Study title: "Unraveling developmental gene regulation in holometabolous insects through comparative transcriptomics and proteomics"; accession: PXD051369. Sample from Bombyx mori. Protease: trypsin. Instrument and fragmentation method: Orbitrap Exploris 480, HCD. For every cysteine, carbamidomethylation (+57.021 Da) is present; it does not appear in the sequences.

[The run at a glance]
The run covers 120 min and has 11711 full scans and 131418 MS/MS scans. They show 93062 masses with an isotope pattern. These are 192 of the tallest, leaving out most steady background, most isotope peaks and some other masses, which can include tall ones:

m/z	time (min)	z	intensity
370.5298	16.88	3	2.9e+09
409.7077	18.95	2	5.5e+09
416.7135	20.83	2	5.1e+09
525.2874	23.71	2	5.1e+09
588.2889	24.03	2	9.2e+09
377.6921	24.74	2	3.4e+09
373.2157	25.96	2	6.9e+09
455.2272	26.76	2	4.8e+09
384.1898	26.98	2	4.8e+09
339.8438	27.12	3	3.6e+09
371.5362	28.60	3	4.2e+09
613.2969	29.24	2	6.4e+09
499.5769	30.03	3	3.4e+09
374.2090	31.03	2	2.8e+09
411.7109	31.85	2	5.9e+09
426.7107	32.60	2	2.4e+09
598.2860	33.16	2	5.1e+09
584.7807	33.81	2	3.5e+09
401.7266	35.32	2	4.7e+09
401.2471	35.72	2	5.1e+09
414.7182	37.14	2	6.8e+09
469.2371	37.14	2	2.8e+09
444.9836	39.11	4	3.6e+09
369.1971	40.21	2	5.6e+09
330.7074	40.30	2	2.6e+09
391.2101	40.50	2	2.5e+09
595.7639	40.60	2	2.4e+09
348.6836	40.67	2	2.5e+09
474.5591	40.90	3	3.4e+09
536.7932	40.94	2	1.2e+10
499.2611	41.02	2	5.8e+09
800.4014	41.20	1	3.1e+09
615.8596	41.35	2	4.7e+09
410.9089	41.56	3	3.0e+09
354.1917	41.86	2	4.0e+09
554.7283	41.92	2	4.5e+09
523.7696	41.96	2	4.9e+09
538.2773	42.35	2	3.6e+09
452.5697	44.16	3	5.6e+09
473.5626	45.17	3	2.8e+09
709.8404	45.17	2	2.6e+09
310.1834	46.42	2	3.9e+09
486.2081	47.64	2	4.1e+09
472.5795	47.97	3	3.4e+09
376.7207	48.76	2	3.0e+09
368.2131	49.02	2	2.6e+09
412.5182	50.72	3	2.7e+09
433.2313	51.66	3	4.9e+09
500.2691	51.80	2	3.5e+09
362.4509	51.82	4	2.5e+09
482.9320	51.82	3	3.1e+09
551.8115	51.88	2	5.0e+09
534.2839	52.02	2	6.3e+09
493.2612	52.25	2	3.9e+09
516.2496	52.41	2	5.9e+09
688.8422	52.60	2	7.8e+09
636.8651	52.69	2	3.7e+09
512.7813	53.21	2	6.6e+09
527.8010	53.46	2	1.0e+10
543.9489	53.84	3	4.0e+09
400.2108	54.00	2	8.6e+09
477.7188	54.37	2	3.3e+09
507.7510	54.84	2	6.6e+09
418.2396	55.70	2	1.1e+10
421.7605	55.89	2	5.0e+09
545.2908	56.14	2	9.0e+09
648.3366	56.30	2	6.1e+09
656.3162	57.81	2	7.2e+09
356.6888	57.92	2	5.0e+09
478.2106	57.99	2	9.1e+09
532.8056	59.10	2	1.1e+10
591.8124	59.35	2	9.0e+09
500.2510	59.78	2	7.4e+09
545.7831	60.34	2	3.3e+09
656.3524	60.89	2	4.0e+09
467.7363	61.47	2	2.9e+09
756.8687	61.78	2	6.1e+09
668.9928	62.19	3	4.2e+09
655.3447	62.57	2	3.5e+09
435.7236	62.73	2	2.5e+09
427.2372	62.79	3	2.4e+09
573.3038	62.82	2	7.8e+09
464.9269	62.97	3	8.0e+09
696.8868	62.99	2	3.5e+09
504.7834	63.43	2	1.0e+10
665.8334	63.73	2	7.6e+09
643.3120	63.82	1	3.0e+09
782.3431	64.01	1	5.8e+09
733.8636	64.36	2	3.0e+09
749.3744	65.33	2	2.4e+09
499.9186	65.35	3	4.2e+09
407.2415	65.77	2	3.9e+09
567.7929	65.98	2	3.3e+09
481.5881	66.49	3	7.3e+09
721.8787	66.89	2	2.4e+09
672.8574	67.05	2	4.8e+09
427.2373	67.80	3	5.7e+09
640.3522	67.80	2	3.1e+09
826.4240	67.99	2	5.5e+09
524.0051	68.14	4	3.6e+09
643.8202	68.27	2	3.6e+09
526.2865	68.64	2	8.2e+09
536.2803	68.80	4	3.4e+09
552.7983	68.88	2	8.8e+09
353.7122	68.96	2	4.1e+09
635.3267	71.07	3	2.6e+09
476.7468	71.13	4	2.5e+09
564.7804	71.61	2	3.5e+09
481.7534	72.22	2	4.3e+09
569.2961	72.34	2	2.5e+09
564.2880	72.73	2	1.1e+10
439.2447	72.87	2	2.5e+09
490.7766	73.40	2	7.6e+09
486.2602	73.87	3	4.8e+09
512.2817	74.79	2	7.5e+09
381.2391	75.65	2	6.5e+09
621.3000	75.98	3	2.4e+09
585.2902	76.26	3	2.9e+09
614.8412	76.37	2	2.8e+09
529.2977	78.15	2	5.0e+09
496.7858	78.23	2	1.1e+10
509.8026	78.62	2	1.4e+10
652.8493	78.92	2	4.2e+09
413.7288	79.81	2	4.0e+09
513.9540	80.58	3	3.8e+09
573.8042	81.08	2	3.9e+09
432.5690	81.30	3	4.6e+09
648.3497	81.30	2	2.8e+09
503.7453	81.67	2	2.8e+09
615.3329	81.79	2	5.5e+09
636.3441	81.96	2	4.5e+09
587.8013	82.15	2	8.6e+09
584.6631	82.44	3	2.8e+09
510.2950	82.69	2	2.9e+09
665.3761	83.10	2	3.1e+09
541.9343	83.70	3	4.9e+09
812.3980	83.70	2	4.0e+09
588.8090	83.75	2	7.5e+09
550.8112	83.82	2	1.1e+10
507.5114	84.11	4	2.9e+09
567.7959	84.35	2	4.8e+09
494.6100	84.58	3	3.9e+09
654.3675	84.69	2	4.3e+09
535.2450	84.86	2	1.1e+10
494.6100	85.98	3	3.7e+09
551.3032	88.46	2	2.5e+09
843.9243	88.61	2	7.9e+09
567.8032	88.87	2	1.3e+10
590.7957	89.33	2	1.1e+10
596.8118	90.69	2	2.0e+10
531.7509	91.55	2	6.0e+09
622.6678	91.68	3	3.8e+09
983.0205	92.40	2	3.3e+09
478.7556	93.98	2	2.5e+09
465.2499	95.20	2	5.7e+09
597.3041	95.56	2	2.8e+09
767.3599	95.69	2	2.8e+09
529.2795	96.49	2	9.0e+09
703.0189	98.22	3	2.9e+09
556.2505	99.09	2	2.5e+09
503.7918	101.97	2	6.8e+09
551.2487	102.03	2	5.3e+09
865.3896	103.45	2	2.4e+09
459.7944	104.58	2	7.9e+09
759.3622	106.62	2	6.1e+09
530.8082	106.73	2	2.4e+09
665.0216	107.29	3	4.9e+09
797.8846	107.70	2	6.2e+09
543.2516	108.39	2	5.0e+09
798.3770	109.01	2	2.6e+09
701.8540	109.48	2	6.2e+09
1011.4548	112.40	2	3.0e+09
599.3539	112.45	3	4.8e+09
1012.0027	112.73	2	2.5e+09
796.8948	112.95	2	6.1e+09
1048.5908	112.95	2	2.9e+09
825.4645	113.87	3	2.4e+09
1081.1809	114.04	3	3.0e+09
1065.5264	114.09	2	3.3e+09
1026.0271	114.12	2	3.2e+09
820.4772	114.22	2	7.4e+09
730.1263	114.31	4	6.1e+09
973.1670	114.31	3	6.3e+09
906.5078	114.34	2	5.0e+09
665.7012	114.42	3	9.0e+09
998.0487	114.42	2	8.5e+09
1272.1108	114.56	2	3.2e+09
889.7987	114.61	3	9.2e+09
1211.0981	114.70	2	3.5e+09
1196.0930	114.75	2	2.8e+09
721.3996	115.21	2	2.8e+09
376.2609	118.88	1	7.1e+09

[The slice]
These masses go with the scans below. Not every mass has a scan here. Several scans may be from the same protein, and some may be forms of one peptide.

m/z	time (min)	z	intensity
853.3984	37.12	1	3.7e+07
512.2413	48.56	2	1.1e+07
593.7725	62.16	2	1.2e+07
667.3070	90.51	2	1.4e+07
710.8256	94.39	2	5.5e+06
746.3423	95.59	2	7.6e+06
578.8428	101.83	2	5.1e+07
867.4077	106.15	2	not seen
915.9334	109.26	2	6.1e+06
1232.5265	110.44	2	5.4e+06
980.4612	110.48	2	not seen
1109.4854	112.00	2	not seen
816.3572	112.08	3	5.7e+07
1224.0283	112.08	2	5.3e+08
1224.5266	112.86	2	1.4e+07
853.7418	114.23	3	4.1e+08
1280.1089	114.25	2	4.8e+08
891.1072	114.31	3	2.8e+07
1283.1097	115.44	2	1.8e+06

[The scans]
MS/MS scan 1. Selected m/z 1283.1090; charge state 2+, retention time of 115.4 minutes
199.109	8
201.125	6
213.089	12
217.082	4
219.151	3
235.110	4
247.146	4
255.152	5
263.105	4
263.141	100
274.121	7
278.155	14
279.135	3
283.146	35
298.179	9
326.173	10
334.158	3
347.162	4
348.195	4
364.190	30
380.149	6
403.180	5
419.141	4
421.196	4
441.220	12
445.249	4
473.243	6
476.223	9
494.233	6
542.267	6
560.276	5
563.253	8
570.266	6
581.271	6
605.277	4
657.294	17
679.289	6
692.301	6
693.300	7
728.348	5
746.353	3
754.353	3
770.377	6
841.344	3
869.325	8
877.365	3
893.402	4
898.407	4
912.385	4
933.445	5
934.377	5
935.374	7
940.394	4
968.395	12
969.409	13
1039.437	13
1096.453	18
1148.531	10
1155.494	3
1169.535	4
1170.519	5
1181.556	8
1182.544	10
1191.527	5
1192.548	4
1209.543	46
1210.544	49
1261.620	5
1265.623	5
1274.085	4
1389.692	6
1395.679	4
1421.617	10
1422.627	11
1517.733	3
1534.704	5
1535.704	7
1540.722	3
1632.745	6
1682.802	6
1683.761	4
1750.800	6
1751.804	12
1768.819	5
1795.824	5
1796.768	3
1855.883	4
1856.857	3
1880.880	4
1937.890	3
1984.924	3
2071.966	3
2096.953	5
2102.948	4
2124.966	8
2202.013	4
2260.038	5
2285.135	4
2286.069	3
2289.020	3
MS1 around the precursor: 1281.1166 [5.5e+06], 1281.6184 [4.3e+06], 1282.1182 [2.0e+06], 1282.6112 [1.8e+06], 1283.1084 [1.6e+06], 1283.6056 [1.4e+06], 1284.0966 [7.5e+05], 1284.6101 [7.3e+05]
Candidate: LFSFSESDLQQLSQYISEYMK + a sodium ion in place of a proton (+21.982 Da) (site open)
Probability correct: 40%
Competing matches: n/a
Source protein: Vitellogenin (VG, Q27309), if the peptide is right
Marked peaks: 278.155 (y2), 348.195 (b3), 441.220 (y3), 570.266 (y4), 657.294 (y5), 770.377 (y6), 933.445 (y7), 935.374 (b8), 1148.531 (y9), 1261.620 (y10), 1274.085 (precursor-H2O 2+), 1389.692 (y11), 1517.733 (y12), 1632.745 (b14), 1750.800 (y14-NH3), 1751.804 (y14-NH3 iso1), 1795.824 (b15), 2124.966 (b18)

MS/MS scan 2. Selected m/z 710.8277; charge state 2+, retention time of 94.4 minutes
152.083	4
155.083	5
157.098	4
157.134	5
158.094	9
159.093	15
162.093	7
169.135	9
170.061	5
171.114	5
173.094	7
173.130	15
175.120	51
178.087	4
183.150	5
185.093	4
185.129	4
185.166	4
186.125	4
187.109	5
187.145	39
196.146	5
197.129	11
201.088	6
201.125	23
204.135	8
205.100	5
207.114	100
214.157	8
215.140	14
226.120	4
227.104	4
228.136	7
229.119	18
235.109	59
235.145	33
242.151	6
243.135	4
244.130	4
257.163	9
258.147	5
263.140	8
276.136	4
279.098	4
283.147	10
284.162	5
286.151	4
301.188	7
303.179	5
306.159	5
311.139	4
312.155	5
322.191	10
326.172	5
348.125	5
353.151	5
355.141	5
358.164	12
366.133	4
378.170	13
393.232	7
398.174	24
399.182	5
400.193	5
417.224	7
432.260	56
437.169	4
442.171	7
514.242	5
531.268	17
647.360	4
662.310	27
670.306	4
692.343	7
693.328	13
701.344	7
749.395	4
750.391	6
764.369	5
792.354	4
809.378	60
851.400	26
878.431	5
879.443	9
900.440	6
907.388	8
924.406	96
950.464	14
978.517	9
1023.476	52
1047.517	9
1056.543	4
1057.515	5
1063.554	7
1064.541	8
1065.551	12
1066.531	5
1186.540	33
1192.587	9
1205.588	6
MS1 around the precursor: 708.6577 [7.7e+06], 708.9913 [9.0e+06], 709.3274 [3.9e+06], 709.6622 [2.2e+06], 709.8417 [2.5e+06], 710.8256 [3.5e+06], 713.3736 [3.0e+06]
Candidate: SFYVDFMNNQR
Probability correct: 90%
Competing matches: n/a
Source protein: Vitellogenin (VG, Q27309)
Marked peaks: 158.094 (y1-NH3), 175.120 (y1), 207.114 (a2), 235.109 (b2), 235.145 (internal-YV-CO), 263.140 (internal-YV), 283.147 (internal-FY-CO), 286.151 (y2-NH3), 303.179 (y2), 311.139 (internal-FY), 378.170 (internal-YVD), 398.174 (b3), 400.193 (y3-NH3), 417.224 (y3), 514.242 (y4-NH3), 531.268 (y4), 662.310 (y5), 792.354 (y6-NH3), 809.378 (y6), 907.388 (y7-NH3), 924.406 (y7), 1023.476 (y8), 1186.540 (y9)

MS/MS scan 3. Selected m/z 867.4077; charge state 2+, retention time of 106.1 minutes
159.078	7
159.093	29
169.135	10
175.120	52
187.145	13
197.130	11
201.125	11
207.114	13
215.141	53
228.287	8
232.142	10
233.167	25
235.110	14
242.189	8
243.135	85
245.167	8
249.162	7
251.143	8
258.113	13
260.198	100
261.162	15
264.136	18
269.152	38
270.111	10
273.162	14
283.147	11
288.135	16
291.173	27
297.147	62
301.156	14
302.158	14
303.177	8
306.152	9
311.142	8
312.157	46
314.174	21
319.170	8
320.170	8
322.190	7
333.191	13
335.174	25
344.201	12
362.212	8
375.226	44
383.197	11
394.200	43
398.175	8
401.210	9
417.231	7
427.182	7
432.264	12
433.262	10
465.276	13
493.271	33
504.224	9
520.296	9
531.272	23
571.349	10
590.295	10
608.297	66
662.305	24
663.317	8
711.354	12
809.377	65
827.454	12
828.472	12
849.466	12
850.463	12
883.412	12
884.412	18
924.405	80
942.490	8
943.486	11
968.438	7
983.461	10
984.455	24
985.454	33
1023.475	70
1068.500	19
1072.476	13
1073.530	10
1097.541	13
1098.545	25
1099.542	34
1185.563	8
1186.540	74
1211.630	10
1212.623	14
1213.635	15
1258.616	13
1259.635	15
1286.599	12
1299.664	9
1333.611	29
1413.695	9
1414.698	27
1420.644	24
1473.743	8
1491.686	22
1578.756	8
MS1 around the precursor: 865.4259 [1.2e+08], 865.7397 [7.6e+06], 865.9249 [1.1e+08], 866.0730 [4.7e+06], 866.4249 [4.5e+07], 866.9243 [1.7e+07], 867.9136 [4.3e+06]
Compared with scan 2, the neutral mass is about 313.16 Da heavier. The peaks in common include scan 2's y1, y2, y4, y5, y6, y7, y8 and y9.
Candidate: LEASFYVDFMNNQR
Probability correct: 99%
Competing matches: n/a
Source protein: Vitellogenin (VG, Q27309)
Marked peaks: 175.120 (y1), 215.141 (a2), 243.135 (b2), 303.177 (y2), 314.174 (b3), 383.197 (b4-H2O), 398.175 (internal-SFY), 401.210 (b4), 531.272 (y4), 662.305 (y5), 809.377 (y6), 924.405 (y7), 1023.475 (y8), 1186.540 (y9), 1333.611 (y10), 1420.644 (y11), 1491.686 (y12)

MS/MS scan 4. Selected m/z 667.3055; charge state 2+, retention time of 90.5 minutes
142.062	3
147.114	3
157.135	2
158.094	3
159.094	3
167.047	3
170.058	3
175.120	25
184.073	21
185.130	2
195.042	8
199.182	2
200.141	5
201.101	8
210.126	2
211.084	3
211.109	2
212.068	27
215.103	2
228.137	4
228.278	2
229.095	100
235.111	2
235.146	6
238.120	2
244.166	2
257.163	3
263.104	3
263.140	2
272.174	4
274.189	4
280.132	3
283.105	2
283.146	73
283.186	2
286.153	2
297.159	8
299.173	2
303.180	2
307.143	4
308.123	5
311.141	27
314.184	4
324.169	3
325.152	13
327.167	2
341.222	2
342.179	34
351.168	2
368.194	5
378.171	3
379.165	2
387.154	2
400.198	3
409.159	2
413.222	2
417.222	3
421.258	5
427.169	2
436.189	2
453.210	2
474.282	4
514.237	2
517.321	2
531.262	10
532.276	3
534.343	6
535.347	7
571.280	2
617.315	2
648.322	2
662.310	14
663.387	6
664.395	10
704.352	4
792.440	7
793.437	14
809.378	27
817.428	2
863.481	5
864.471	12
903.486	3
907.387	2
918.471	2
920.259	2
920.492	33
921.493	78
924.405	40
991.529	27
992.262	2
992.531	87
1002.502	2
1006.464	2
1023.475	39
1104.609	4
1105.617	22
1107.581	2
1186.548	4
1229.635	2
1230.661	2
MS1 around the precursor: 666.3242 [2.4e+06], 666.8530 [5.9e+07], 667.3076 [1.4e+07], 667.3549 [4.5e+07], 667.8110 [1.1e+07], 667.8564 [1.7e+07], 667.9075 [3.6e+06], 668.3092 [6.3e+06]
Against scan 2, the neutral mass is about 87.04 Da lighter. Shared peaks include that scan's y2, y3, y4, y5, y6, y7, y8 and y9.
Candidate: FYVDFMNNQR
Probability correct: 99%
Competing matches: n/a
Source protein: Vitellogenin (VG, Q27309)
Marked peaks: 158.094 (y1-NH3), 175.120 (y1), 283.146 (a2), 286.153 (y2-NH3), 303.180 (y2), 311.141 (b2), 378.171 (internal-YVD), 400.198 (y3-NH3), 417.222 (y3), 514.237 (y4-NH3), 531.262 (y4), 662.310 (y5), 809.378 (y6), 907.387 (y7-NH3), 924.405 (y7), 1023.475 (y8), 1186.548 (y9)

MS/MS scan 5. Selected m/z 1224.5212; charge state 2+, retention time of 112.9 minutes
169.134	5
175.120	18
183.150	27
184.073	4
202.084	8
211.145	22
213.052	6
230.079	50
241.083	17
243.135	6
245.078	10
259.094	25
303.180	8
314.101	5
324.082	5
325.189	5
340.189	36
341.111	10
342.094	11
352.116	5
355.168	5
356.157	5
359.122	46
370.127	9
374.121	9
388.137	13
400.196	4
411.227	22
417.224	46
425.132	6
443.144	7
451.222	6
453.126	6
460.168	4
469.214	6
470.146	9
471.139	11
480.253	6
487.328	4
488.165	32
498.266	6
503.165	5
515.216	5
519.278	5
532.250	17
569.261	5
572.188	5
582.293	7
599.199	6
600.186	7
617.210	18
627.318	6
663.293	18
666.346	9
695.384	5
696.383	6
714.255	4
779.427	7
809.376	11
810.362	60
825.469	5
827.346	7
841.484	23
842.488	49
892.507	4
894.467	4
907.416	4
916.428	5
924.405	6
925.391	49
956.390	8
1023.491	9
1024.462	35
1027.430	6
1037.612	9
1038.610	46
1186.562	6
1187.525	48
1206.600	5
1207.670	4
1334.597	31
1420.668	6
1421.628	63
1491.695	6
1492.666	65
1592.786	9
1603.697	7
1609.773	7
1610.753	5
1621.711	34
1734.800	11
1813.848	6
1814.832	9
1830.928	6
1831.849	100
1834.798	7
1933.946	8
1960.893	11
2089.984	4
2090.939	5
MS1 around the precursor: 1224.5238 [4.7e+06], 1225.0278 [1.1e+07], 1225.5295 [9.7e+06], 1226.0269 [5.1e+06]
Relative to scan 2, this peptide measures about 1027.39 Da heavier. Recurring here: scan 2's y1, y2 and y3.
Candidate: NDEEEPLEASFYVDFMN[Deamidated]NQR
Probability correct: 99%
Competing matches: n/a
Source protein: Vitellogenin (VG, Q27309)
Marked peaks: 175.120 (y1), 183.150 (internal-PL-CO), 202.084 (a2), 211.145 (internal-PL), 213.052 (b2-NH3), 230.079 (b2), 241.083 (internal-EE-H2O), 243.135 (internal-LE), 245.078 (internal-DE), 259.094 (internal-EE), 303.180 (y2), 340.189 (internal-EPL), 341.111 (b3-H2O), 342.094 (b3-NH3), 359.122 (b3), 370.127 (internal-EEE-H2O), 374.121 (internal-DEE), 388.137 (internal-EEE), 400.196 (y3-NH3), 411.227 (internal-PLEA), 417.224 (y3), 460.168 (a4), 469.214 (internal-ASFY), 471.139 (b4-NH3), 488.165 (b4), 503.165 (internal-DEEE), 532.250 (y4), 599.199 (b5-H2O), 600.186 (b5-NH3), 617.210 (b5), 663.293 (y5), 810.362 (y6), 827.346 (b7), 907.416 (y15-H2O 2+), 916.428 (y15 2+), 925.391 (y7), 956.390 (b8), 1024.462 (y8), 1027.430 (b9), 1187.525 (y9), 1334.597 (y10), 1421.628 (y11), 1492.666 (y12), 1603.697 (y13-H2O), 1621.711 (y13), 1734.800 (y14), 1813.848 (y15-H2O), 1814.832 (y15-NH3), 1831.849 (y15), 1960.893 (y16)

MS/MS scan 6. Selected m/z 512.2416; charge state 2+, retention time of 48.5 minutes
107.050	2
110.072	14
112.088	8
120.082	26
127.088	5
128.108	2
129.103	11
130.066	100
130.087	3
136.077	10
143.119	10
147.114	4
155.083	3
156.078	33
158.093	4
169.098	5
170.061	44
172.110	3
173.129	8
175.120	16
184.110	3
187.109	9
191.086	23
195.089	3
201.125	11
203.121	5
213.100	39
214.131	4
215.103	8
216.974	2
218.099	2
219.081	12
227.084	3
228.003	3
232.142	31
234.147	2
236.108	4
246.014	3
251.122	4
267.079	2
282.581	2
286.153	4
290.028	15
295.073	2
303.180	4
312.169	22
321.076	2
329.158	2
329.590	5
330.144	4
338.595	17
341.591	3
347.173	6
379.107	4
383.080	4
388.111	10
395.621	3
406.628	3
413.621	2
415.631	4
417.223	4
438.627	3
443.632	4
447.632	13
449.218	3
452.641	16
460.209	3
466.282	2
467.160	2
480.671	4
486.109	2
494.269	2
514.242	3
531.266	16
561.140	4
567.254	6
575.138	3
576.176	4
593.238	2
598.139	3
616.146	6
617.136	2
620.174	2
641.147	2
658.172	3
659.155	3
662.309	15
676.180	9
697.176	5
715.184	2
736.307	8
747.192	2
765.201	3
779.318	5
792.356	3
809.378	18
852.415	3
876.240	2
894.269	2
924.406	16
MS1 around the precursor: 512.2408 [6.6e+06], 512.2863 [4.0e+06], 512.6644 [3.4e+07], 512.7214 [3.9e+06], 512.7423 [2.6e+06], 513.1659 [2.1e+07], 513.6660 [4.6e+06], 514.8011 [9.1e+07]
Against scan 4, the neutral mass is about 310.13 Da lighter. Shared peaks include that scan's y1, y2, y3, y4, y5, y6 and y7.
Candidate: VDFMNNQR
Probability correct: 99%
Competing matches: n/a
Source protein: Vitellogenin (VG, Q27309)
Marked peaks: 112.088 (immonium R-NH3), 120.082 (immonium F), 158.093 (y1-NH3), 175.120 (y1), 187.109 (a2), 215.103 (b2), 286.153 (y2-NH3), 303.180 (y2), 417.223 (y3), 514.242 (y4-NH3), 531.266 (y4), 662.309 (y5), 792.356 (y6-NH3), 809.378 (y6), 924.406 (y7)

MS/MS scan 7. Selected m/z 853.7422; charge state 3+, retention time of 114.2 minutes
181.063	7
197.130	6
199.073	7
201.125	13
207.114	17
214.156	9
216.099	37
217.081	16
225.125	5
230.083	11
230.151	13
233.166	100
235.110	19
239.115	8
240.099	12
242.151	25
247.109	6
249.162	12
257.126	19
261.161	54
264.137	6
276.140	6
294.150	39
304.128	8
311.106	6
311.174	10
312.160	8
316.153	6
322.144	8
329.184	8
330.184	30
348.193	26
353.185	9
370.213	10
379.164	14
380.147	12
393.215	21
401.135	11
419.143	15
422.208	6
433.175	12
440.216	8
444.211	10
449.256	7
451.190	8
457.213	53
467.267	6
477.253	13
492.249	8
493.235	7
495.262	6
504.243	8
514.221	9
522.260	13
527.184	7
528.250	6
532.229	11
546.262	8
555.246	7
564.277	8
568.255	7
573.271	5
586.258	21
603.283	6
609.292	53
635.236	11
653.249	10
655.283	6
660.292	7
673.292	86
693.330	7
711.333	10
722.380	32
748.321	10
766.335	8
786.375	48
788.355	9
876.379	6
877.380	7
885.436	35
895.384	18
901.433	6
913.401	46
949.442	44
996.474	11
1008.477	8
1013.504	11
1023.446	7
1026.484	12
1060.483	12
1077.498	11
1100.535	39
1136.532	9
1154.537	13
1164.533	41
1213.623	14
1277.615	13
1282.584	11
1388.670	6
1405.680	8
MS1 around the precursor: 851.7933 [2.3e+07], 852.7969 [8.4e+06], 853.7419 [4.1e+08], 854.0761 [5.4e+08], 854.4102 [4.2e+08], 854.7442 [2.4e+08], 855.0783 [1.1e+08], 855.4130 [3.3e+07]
Candidate: LFSFSESDLQQLSQYISEYM[Oxidation]K
Probability correct: 99%
Competing matches: n/a
Source protein: Vitellogenin (VG, Q27309)
Marked peaks: 199.073 (internal-SE-H2O), 201.125 (internal-LS), 207.114 (internal-FS-CO), 214.156 (internal-LQ-CO), 216.099 (internal-SQ), 217.081 (internal-SE), 230.151 (y2-CH4SO), 233.166 (a2), 235.110 (internal-FS), 242.151 (internal-LQ), 257.126 (internal-QQ), 261.161 (b2), 276.140 (y2-H2O), 294.150 (y2), 304.128 (internal-SFS-H2O), 311.106 (internal-YM[Oxidation]), 311.174 (internal-QLS-H2O), 316.153 (internal-SDL), 322.144 (internal-SFS), 329.184 (internal-QLS), 330.184 (b3-H2O), 348.193 (b3), 370.213 (internal-LQQ), 379.164 (internal-SQY), 380.147 (internal-SEY), 393.215 (y3-CH4SO), 419.143 (internal-SESD), 444.211 (internal-SDLQ), 457.213 (y3), 467.267 (a4), 477.253 (b4-H2O), 492.249 (internal-LSQY), 493.235 (internal-YISE), 495.262 (b4), 522.260 (y4-CH4SO), 527.184 (internal-SEYM[Oxidation]), 586.258 (y4), 609.292 (y5-CH4SO), 655.283 (y5-H2O), 673.292 (y5), 693.330 (b6-H2O), 711.333 (b6), 722.380 (y6-CH4SO), 786.375 (y6), 885.436 (y7-CH4SO), 895.384 (b8-H2O), 913.401 (b8), 949.442 (y7), 1008.477 (b9-H2O), 1013.504 (y8-CH4SO), 1026.484 (b9), 1060.483 (y8-NH3), 1077.498 (y8), 1100.535 (y9-CH4SO), 1136.532 (b10-H2O), 1154.537 (b10), 1164.533 (y9), 1213.623 (y10-CH4SO), 1277.615 (y10), 1405.680 (y11)

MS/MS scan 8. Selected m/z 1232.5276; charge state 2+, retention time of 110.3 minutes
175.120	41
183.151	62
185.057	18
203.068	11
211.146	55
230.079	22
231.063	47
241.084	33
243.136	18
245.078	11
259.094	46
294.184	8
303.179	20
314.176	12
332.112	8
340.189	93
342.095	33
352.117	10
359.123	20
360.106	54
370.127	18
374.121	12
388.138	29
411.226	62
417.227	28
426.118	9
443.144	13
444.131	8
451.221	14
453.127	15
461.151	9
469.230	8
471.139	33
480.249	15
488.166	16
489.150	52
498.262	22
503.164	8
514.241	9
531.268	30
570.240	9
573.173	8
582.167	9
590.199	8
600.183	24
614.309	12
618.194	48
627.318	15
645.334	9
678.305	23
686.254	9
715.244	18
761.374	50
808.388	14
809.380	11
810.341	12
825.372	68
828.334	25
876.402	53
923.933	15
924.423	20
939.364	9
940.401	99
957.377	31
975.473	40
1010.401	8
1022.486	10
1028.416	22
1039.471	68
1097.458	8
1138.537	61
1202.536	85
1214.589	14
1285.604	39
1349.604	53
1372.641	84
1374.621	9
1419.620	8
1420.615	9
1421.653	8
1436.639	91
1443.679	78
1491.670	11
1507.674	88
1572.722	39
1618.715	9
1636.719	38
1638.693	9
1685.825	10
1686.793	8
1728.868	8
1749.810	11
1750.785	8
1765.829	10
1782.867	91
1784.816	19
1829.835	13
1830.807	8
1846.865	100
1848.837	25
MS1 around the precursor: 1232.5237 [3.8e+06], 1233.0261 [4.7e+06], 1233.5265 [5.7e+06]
Compared with scan 5, the neutral mass is about 16.01 Da heavier. Shared peaks include that scan's y1, y2 and y3.
Candidate: N[Deamidated]DEEEPLEASFYVDFM[Oxidation]NNQR
Probability correct: 98%
Competing matches: n/a
Source protein: Vitellogenin (VG, Q27309)
Marked peaks: 175.120 (y1), 183.151 (internal-PL-CO), 203.068 (a2), 211.146 (internal-PL), 231.063 (b2), 241.084 (internal-EE-H2O), 243.136 (internal-LE), 245.078 (internal-DE), 259.094 (internal-EE), 303.179 (y2), 314.176 (internal-LEA), 332.112 (a3), 340.189 (internal-EPL), 342.095 (b3-H2O), 360.106 (b3), 370.127 (internal-EEE-H2O), 374.121 (internal-DEE), 388.138 (internal-EEE), 411.226 (internal-PLEA), 417.227 (y3), 469.230 (internal-EEPL), 471.139 (b4-H2O), 489.150 (b4), 498.262 (internal-PLEAS), 503.164 (internal-DEEE), 514.241 (y4-NH3), 531.268 (y4), 590.199 (a5), 600.183 (b5-H2O), 614.309 (y5-CH4SO), 618.194 (b5), 645.334 (internal-PLEASF), 678.305 (y5), 715.244 (b6), 761.374 (y6-CH4SO), 825.372 (y6), 828.334 (b7), 876.402 (y7-CH4SO), 923.933 (y15 2+), 939.364 (b8-H2O), 940.401 (y7), 957.377 (b8), 975.473 (y8-CH4SO), 1010.401 (b9-H2O), 1028.416 (b9), 1039.471 (y8), 1138.537 (y9-CH4SO), 1202.536 (y9), 1285.604 (y10-CH4SO), 1349.604 (y10), 1372.641 (y11-CH4SO), 1419.620 (y11-NH3), 1420.615 (y11-NH3 iso1), 1436.639 (y11), 1443.679 (y12-CH4SO), 1507.674 (y12), 1572.722 (y13-CH4SO), 1618.715 (y13-H2O), 1636.719 (y13), 1749.810 (y14), 1782.867 (y15-CH4SO), 1829.835 (y15-NH3), 1846.865 (y15)

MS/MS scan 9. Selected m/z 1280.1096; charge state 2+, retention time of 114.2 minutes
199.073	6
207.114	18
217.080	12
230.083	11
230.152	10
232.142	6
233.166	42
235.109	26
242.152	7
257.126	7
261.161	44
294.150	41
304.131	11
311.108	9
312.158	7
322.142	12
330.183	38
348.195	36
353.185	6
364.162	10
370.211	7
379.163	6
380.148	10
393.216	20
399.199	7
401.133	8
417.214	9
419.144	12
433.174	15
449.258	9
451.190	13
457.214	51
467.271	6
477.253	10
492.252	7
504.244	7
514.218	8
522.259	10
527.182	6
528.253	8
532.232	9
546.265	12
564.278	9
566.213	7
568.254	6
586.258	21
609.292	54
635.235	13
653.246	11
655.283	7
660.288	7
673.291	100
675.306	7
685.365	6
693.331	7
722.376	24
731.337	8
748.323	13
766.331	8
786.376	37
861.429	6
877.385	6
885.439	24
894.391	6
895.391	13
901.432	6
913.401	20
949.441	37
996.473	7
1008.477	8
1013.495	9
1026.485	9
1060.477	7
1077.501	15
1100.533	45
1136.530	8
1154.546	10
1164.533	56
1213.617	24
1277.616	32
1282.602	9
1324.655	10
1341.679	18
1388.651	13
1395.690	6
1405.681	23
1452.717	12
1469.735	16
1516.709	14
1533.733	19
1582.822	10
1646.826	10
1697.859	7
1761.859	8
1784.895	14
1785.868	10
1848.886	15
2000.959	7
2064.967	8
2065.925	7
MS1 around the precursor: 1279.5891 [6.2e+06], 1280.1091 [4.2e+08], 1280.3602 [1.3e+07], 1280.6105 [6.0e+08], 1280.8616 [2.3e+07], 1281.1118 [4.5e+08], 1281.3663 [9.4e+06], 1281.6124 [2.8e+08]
The same neutral mass as scan 7, in a different charge state and at about the same time. The peaks in common include that scan's y4, y5, y6, y7, y8, y9, y10 and y11.
Candidate: LFSFSESDLQQLSQYISEYM[Oxidation]K
Probability correct: 99%
Competing matches: n/a
Source protein: Vitellogenin (VG, Q27309)
Marked peaks: 207.114 (internal-FS-CO), 230.152 (y2-CH4SO), 233.166 (a2), 235.109 (internal-FS), 242.152 (internal-LQ), 257.126 (internal-QQ), 261.161 (b2), 294.150 (y2), 304.131 (internal-SFS-H2O), 311.108 (internal-YM[Oxidation]), 322.142 (internal-SFS), 330.183 (b3-H2O), 348.195 (b3), 370.211 (internal-LQQ), 379.163 (internal-SQY), 380.148 (internal-SEY), 393.216 (y3-CH4SO), 419.144 (internal-SESD), 457.214 (y3), 477.253 (b4-H2O), 492.252 (internal-LSQY), 522.259 (y4-CH4SO), 527.182 (internal-SEYM[Oxidation]), 586.258 (y4), 609.292 (y5-CH4SO), 655.283 (y5-H2O), 673.291 (y5), 693.331 (b6-H2O), 722.376 (y6-CH4SO), 786.376 (y6), 885.439 (y7-CH4SO), 895.391 (b8-H2O), 913.401 (b8), 949.441 (y7), 1008.477 (b9-H2O), 1013.495 (y8-CH4SO), 1026.485 (b9), 1060.477 (y8-NH3), 1077.501 (y8), 1100.533 (y9-CH4SO), 1136.530 (b10-H2O), 1154.546 (b10), 1164.533 (y9), 1213.617 (y10-CH4SO), 1277.616 (y10), 1282.602 (b11), 1341.679 (y11-CH4SO), 1388.651 (y11-NH3), 1395.690 (b12), 1405.681 (y11), 1469.735 (y12-CH4SO), 1516.709 (y12-NH3), 1533.733 (y12), 1582.822 (y13-CH4SO), 1646.826 (y13), 1697.859 (y14-CH4SO), 1761.859 (y14), 1784.895 (y15-CH4SO), 1848.886 (y15), 2000.959 (y17-CH4SO), 2064.967 (y17)

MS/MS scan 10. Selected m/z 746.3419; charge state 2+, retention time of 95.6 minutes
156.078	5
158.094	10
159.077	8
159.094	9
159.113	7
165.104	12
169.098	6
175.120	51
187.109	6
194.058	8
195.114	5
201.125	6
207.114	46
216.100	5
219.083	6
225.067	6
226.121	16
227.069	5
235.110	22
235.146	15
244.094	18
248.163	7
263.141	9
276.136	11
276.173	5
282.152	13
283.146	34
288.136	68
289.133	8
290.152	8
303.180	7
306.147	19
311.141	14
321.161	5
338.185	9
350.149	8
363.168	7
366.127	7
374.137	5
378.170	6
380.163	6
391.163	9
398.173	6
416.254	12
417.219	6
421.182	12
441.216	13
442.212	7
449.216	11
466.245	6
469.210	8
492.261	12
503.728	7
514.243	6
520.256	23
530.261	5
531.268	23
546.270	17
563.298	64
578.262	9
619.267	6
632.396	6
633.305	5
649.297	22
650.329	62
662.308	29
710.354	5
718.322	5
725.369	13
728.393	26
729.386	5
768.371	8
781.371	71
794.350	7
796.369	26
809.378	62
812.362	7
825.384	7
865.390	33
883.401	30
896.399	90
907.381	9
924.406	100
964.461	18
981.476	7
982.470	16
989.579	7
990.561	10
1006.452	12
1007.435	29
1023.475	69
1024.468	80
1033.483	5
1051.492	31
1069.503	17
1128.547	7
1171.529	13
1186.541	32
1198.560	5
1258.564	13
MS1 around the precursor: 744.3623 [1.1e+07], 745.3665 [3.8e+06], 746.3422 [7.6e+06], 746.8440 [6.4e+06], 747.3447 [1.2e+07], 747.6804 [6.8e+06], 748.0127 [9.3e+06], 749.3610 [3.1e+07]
Relative to scan 2, the neutral mass is about 71.03 Da heavier. The peaks in common include that scan's y1, y2, y4, y5, y6, y7, y8 and y9. Shifted by that mass: that scan's b3 to 469.210 (b4 here).
Candidate: ASFYVDFMNNQR
Probability correct: 99%
Competing matches: n/a
Source protein: Vitellogenin (VG, Q27309)
Marked peaks: 158.094 (y1-NH3), 159.077 (b2), 175.120 (y1), 288.136 (b3-H2O), 303.180 (y2), 306.147 (b3), 378.170 (internal-YVD), 380.163 (internal-SFY-H2O), 398.173 (internal-SFY), 441.216 (a4), 469.210 (b4), 503.728 (y8-NH3 2+), 514.243 (y4-NH3), 531.268 (y4), 662.308 (y5), 809.378 (y6), 812.362 (b7-H2O), 907.381 (y7-NH3), 924.406 (y7), 1006.452 (y8-NH3), 1023.475 (y8), 1186.541 (y9)

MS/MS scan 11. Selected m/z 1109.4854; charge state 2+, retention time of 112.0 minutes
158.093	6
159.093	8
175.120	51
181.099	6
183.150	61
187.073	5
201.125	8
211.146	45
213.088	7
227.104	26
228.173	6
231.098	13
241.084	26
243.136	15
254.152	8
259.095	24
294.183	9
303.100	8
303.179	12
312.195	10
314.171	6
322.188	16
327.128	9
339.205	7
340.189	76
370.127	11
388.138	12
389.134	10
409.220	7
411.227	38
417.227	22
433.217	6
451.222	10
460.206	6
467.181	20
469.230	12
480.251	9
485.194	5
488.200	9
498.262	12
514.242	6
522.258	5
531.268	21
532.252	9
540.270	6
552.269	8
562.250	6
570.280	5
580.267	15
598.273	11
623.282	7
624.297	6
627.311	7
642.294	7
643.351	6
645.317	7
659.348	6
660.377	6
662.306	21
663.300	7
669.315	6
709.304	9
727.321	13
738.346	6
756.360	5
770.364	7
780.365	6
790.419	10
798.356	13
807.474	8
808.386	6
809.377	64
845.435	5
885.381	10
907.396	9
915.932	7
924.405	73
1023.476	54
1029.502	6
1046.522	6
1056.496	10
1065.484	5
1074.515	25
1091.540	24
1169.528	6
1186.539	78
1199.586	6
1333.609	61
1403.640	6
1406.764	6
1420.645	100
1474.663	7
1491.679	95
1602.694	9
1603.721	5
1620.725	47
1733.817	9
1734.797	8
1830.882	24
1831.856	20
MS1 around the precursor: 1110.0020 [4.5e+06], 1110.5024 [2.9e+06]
Against scan 3, the neutral mass is about 484.16 Da heavier. Shared peaks include that scan's y5, y6, y7, y8, y9, y10, y11 and y12. Shifted by that mass: that scan's b4 to 885.381 (b8 here).
Candidate: EEEPLEASFYVDFMNNQR
Probability correct: 90%
Competing matches: n/a
Source protein: Vitellogenin (VG, Q27309)
Marked peaks: 158.093 (y1-NH3), 175.120 (y1), 183.150 (internal-PL-CO), 211.146 (internal-PL), 227.104 (internal-EP), 231.098 (a2), 241.084 (b2-H2O), 243.136 (internal-LE), 259.095 (b2), 303.179 (y2), 314.171 (internal-LEA), 340.189 (internal-EPL), 370.127 (b3-H2O), 388.138 (b3), 411.227 (internal-PLEA), 417.227 (y3), 467.181 (b4-H2O), 469.230 (internal-EEPL), 485.194 (b4), 498.262 (internal-PLEAS), 514.242 (y4-NH3), 531.268 (y4), 570.280 (a5), 580.267 (b5-H2O), 598.273 (b5), 662.306 (y5), 709.304 (b6-H2O), 727.321 (b6), 770.364 (a7), 798.356 (b7), 809.377 (y6), 885.381 (b8), 915.932 (y15 2+), 924.405 (y7), 1023.476 (y8), 1169.528 (y9-NH3), 1186.539 (y9), 1333.609 (y10), 1420.645 (y11), 1474.663 (y12-NH3), 1491.679 (y12), 1602.694 (y13-H2O), 1620.725 (y13), 1733.817 (y14), 1830.882 (y15)

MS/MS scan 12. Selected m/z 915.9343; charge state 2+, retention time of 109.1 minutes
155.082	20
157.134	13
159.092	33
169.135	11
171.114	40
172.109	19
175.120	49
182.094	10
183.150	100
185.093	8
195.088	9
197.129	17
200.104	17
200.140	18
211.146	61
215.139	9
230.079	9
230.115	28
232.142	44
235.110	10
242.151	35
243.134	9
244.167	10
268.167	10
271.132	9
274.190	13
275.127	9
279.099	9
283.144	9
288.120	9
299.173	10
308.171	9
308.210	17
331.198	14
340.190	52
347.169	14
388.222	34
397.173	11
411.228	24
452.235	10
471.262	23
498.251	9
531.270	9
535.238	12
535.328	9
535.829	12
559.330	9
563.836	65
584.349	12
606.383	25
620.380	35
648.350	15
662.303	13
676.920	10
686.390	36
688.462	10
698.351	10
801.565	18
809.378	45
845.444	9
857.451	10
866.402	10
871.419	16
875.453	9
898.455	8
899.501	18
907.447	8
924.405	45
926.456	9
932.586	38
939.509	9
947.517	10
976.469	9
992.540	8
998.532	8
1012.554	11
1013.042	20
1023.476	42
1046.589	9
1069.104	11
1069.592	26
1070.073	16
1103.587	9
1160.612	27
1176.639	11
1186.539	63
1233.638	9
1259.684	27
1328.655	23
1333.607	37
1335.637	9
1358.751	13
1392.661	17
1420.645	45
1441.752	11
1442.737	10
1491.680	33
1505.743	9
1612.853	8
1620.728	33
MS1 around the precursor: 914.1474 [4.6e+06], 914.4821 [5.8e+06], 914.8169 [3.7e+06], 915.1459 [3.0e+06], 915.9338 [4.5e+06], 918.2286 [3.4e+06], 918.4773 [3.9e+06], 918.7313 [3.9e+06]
Compared with scan 3, this peptide measures about 97.05 Da heavier. Recurring here: that scan's y5, y6, y7, y8, y9, y10, y11 and y12. Moved by the same mass: scan 3's b2 to 340.190 (b3 here), b3 to 411.228 (b4 here).
Candidate: PLEASFYVDFMNNQR
Probability correct: 99%
Competing matches: n/a
Source protein: Vitellogenin (VG, Q27309)
Marked peaks: 175.120 (y1), 183.150 (a2), 211.146 (b2), 288.120 (internal-EAS), 340.190 (b3), 411.228 (b4), 531.270 (y4), 662.303 (y5), 809.378 (y6), 924.405 (y7), 1023.476 (y8), 1186.539 (y9), 1333.607 (y10), 1420.645 (y11), 1491.680 (y12), 1620.728 (y13)

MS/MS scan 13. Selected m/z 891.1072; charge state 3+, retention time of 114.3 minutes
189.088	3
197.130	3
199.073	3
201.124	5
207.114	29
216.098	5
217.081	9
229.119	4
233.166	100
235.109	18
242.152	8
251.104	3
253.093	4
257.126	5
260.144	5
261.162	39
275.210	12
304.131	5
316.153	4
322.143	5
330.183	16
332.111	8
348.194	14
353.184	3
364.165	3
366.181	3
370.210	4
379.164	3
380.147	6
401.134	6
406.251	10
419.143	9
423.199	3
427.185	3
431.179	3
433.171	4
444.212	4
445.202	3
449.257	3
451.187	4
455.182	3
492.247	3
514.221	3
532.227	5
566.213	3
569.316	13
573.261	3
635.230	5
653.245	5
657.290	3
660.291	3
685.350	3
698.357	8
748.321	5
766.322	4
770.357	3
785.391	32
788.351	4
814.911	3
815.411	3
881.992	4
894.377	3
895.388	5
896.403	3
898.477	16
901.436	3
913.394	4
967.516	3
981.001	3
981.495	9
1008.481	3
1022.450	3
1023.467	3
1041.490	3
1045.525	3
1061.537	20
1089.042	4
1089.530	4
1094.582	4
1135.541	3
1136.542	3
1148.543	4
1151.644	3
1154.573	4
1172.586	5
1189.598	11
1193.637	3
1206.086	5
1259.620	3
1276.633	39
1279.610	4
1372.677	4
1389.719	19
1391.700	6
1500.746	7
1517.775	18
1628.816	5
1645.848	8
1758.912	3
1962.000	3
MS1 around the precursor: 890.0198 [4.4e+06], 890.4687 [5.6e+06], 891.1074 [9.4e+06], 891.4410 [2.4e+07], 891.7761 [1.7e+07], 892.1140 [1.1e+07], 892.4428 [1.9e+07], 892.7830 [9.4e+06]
Against scan 7, the neutral mass is about 112.10 Da heavier. The peaks in common include scan 7's b2, b3 and b8. Shifted by that mass: that scan's y2 to 406.251 (y3 here), y3 to 569.316 (y4 here), y4 to 698.357 (y5 here), y5 to 785.391 (y6 here), y6 to 898.477 (y7 here).
Candidate: LFSFSESDLQQLSQYISEYMKK
Probability correct: 99%
Competing matches: n/a
Source protein: Vitellogenin (VG, Q27309)
Marked peaks: 201.124 (internal-LS), 207.114 (internal-FS-CO), 216.098 (internal-SQ), 229.119 (internal-DL), 233.166 (a2), 235.109 (internal-FS), 242.152 (internal-LQ), 257.126 (internal-QQ), 260.144 (internal-MK), 261.162 (b2), 275.210 (y2), 304.131 (internal-SFS-H2O), 316.153 (internal-SDL), 322.143 (internal-SFS), 330.183 (b3-H2O), 332.111 (internal-ESD), 348.194 (b3), 370.210 (internal-LQQ), 379.164 (internal-SQY), 380.147 (internal-SEY), 406.251 (y3), 419.143 (internal-SESD), 444.212 (internal-SDLQ), 451.187 (internal-SFSE), 492.247 (internal-LSQY), 569.316 (y4), 698.357 (y5), 785.391 (y6), 814.911 (y13-NH3 2+), 815.411 (y13-NH3 2+ iso1), 895.388 (b8-H2O), 898.477 (y7), 913.394 (b8), 981.001 (y16 2+), 1008.481 (b9-H2O), 1045.525 (y17 2+), 1061.537 (y8), 1089.042 (y18 2+), 1136.542 (b10-H2O), 1172.586 (y9-NH3), 1189.598 (y9), 1206.086 (y20 2+), 1276.633 (y10), 1279.610 (y21 2+), 1389.719 (y11), 1500.746 (y12-NH3), 1517.775 (y12), 1628.816 (y13-NH3), 1645.848 (y13), 1758.912 (y14)

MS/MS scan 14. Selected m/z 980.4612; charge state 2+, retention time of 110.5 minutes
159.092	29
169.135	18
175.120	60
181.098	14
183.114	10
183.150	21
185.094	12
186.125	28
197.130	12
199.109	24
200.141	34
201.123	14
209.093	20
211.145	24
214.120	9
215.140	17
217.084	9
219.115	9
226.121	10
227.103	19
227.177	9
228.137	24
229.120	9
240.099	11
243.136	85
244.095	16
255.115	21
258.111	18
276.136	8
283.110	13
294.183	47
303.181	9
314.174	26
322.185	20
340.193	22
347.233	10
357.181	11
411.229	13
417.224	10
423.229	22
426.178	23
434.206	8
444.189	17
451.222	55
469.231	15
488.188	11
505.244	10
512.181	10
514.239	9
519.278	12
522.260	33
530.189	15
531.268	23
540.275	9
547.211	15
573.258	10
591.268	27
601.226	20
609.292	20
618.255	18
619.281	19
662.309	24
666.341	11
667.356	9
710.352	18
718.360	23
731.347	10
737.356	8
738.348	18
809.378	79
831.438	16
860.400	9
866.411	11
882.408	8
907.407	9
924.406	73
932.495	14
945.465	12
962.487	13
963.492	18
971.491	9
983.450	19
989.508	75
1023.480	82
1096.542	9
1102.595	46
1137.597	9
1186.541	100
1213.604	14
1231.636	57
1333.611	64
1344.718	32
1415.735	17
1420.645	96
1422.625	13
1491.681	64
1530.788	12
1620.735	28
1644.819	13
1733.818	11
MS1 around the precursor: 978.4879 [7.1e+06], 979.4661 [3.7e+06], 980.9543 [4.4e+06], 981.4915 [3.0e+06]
Compared with scan 12, the neutral mass is about 129.05 Da heavier. Recurring here: scan 12's y6, y7, y8, y9, y10, y11, y12 and y13. Shifted by that mass: scan 12's b2 to 340.193 (b3 here), b4 to 540.275 (b5 here).
Candidate: EPLEASFYVDFMNNQR
Probability correct: 90%
Competing matches: n/a
Source protein: Vitellogenin (VG, Q27309)
Marked peaks: 175.120 (y1), 183.150 (internal-PL-CO), 199.109 (a2), 209.093 (b2-H2O), 211.145 (internal-PL), 215.140 (internal-LE-CO), 227.103 (b2), 243.136 (internal-LE), 303.181 (y2), 314.174 (internal-LEA), 340.193 (b3), 411.229 (internal-PLEA), 417.224 (y3), 451.222 (b4-H2O), 469.231 (b4), 514.239 (y4-NH3), 522.260 (b5-H2O), 531.268 (y4), 540.275 (b5), 609.292 (b6-H2O), 662.309 (y5), 809.378 (y6), 924.406 (y7), 1023.480 (y8), 1186.541 (y9), 1333.611 (y10), 1420.645 (y11), 1491.681 (y12), 1620.735 (y13), 1733.818 (y14)

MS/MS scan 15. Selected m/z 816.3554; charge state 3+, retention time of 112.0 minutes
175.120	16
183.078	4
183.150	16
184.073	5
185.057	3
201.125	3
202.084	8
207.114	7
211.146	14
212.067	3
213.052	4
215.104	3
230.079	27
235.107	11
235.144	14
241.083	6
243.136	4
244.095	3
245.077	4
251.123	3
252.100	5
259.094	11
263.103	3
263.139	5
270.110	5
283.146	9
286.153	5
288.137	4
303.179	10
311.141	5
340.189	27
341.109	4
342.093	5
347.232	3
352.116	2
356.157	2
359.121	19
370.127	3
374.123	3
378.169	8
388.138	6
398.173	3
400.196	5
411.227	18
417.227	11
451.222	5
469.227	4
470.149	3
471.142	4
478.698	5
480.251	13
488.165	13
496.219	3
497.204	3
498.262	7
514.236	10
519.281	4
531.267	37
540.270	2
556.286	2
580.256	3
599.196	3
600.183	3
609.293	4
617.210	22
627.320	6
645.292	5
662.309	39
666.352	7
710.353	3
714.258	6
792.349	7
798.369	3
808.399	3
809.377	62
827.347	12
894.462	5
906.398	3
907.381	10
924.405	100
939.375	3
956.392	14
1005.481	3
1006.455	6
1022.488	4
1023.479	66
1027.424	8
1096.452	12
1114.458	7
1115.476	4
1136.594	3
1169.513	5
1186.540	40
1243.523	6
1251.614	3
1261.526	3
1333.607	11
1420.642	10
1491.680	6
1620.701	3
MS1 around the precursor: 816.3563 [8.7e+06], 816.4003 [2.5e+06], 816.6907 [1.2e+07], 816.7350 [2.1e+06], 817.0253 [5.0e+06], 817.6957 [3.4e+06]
Against scan 5, the neutral mass is about 0.98 Da lighter. The peaks in common include that scan's b4, b5, b7, b8, b9, y1, y2 and y3. Shifted by that mass: that scan's y4 to 531.267, y5 to 662.309, y6 to 809.377, y7 to 924.405, y8 to 1023.479.
Candidate: NDEEEPLEASFYVDFMNNQR
Probability correct: 99%
Competing matches: n/a
Source protein: Vitellogenin (VG, Q27309)
Marked peaks: 175.120 (y1), 183.150 (internal-PL-CO), 202.084 (a2), 207.114 (internal-SF-CO), 211.146 (internal-PL), 212.067 (b2-H2O), 213.052 (b2-NH3), 215.104 (internal-VD), 230.079 (b2), 235.107 (internal-SF), 235.144 (internal-YV-CO), 241.083 (internal-EE-H2O), 243.136 (internal-LE), 245.077 (internal-DE), 259.094 (internal-EE), 263.103 (internal-DF), 263.139 (internal-YV), 283.146 (internal-FY-CO), 286.153 (y2-NH3), 303.179 (y2), 311.141 (internal-FY), 340.189 (internal-EPL), 341.109 (b3-H2O), 342.093 (b3-NH3), 359.121 (b3), 370.127 (internal-EEE-H2O), 374.123 (internal-DEE), 378.169 (internal-YVD), 388.138 (internal-EEE), 398.173 (internal-SFY), 400.196 (y3-NH3), 411.227 (internal-PLEA), 417.227 (y3), 471.142 (b4-NH3), 488.165 (b4), 498.262 (internal-PLEAS), 514.236 (y4-NH3), 531.267 (y4), 599.196 (b5-H2O), 600.183 (b5-NH3), 617.210 (b5), 662.309 (y5), 714.258 (b6), 792.349 (y6-NH3), 809.377 (y6), 827.347 (b7), 906.398 (y7-H2O), 907.381 (y7-NH3), 924.405 (y7), 956.392 (b8), 1006.455 (y8-NH3), 1023.479 (y8), 1027.424 (b9), 1096.452 (b10-H2O), 1114.458 (b10), 1169.513 (y9-NH3), 1186.540 (y9), 1243.523 (b11-H2O), 1261.526 (b11), 1333.607 (y10), 1420.642 (y11), 1491.680 (y12)

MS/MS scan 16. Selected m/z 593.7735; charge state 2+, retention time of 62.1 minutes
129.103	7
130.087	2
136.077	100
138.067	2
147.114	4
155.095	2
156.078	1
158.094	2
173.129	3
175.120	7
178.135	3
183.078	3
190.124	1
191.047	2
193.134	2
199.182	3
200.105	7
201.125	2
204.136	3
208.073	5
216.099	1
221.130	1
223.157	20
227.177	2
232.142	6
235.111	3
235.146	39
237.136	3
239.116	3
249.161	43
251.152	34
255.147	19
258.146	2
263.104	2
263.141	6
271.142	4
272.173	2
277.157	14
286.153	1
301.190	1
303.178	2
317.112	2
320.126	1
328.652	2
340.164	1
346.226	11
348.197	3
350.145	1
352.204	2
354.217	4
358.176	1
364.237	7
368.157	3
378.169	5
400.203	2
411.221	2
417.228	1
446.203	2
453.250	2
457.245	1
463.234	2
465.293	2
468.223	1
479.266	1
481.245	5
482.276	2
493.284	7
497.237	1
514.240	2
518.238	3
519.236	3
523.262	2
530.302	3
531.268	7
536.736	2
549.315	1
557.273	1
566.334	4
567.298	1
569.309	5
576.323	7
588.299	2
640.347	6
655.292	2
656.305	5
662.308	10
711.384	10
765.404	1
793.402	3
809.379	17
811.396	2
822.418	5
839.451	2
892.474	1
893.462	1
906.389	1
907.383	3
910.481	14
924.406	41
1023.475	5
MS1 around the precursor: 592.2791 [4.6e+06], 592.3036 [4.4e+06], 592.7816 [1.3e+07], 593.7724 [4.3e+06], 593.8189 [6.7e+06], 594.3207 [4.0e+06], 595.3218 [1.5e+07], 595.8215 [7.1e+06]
Against scan 4, this peptide measures about 147.06 Da lighter. Recurring here: scan 4's y1, y2, y3, y4, y5, y6, y7 and y8.
Candidate: YVDFMNNQR
Probability correct: 99%
Competing matches: n/a
Source protein: Vitellogenin (VG, Q27309)
Marked peaks: 136.077 (immonium Y), 158.094 (y1-NH3), 175.120 (y1), 235.111 (internal-DF-CO), 235.146 (a2), 263.104 (internal-DF), 263.141 (b2), 286.153 (y2-NH3), 303.178 (y2), 378.169 (b3), 417.228 (y3), 514.240 (y4-NH3), 531.268 (y4), 662.308 (y5), 809.379 (y6), 906.389 (y7-H2O), 907.383 (y7-NH3), 924.406 (y7), 1023.475 (y8)

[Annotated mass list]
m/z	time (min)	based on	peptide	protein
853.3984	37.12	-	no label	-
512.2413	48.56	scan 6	VDFMNNQR	VG
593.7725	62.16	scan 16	YVDFMNNQR	VG
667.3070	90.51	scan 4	FYVDFMNNQR	VG
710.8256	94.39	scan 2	SFYVDFMNNQR	VG
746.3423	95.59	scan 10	ASFYVDFMNNQR	VG
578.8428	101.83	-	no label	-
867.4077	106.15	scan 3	LEASFYVDFMNNQR	VG
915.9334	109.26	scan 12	PLEASFYVDFMNNQR	VG
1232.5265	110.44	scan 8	N[Deamidated]DEEEPLEASFYVDFM[Oxidation]NNQR	VG
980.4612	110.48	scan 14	EPLEASFYVDFMNNQR	VG
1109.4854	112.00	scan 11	EEEPLEASFYVDFMNNQR	VG
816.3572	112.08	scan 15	NDEEEPLEASFYVDFMNNQR	VG
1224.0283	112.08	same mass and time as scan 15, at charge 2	NDEEEPLEASFYVDFMNNQR	VG
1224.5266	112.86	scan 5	NDEEEPLEASFYVDFMN[Deamidated]NQR	VG
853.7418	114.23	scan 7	LFSFSESDLQQLSQYISEYM[Oxidation]K	VG
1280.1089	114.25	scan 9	LFSFSESDLQQLSQYISEYM[Oxidation]K	VG
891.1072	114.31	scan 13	LFSFSESDLQQLSQYISEYMKK	VG
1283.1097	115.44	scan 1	LFSFSESDLQQLSQYISEYMK + a sodium ion in place of a proton (+21.982 Da) (site open) (only a guess)	VG, if the peptide is right

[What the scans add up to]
- Scans 2, 3, 4, 5, 6, 7, 8, 9, 10, 11, 12, 13, 14, 15 and 16: 12 peptides of Vitellogenin (VG, Q27309). These scans cover residues 872-913 of its 1782 residues. Scan 1 may belong here too.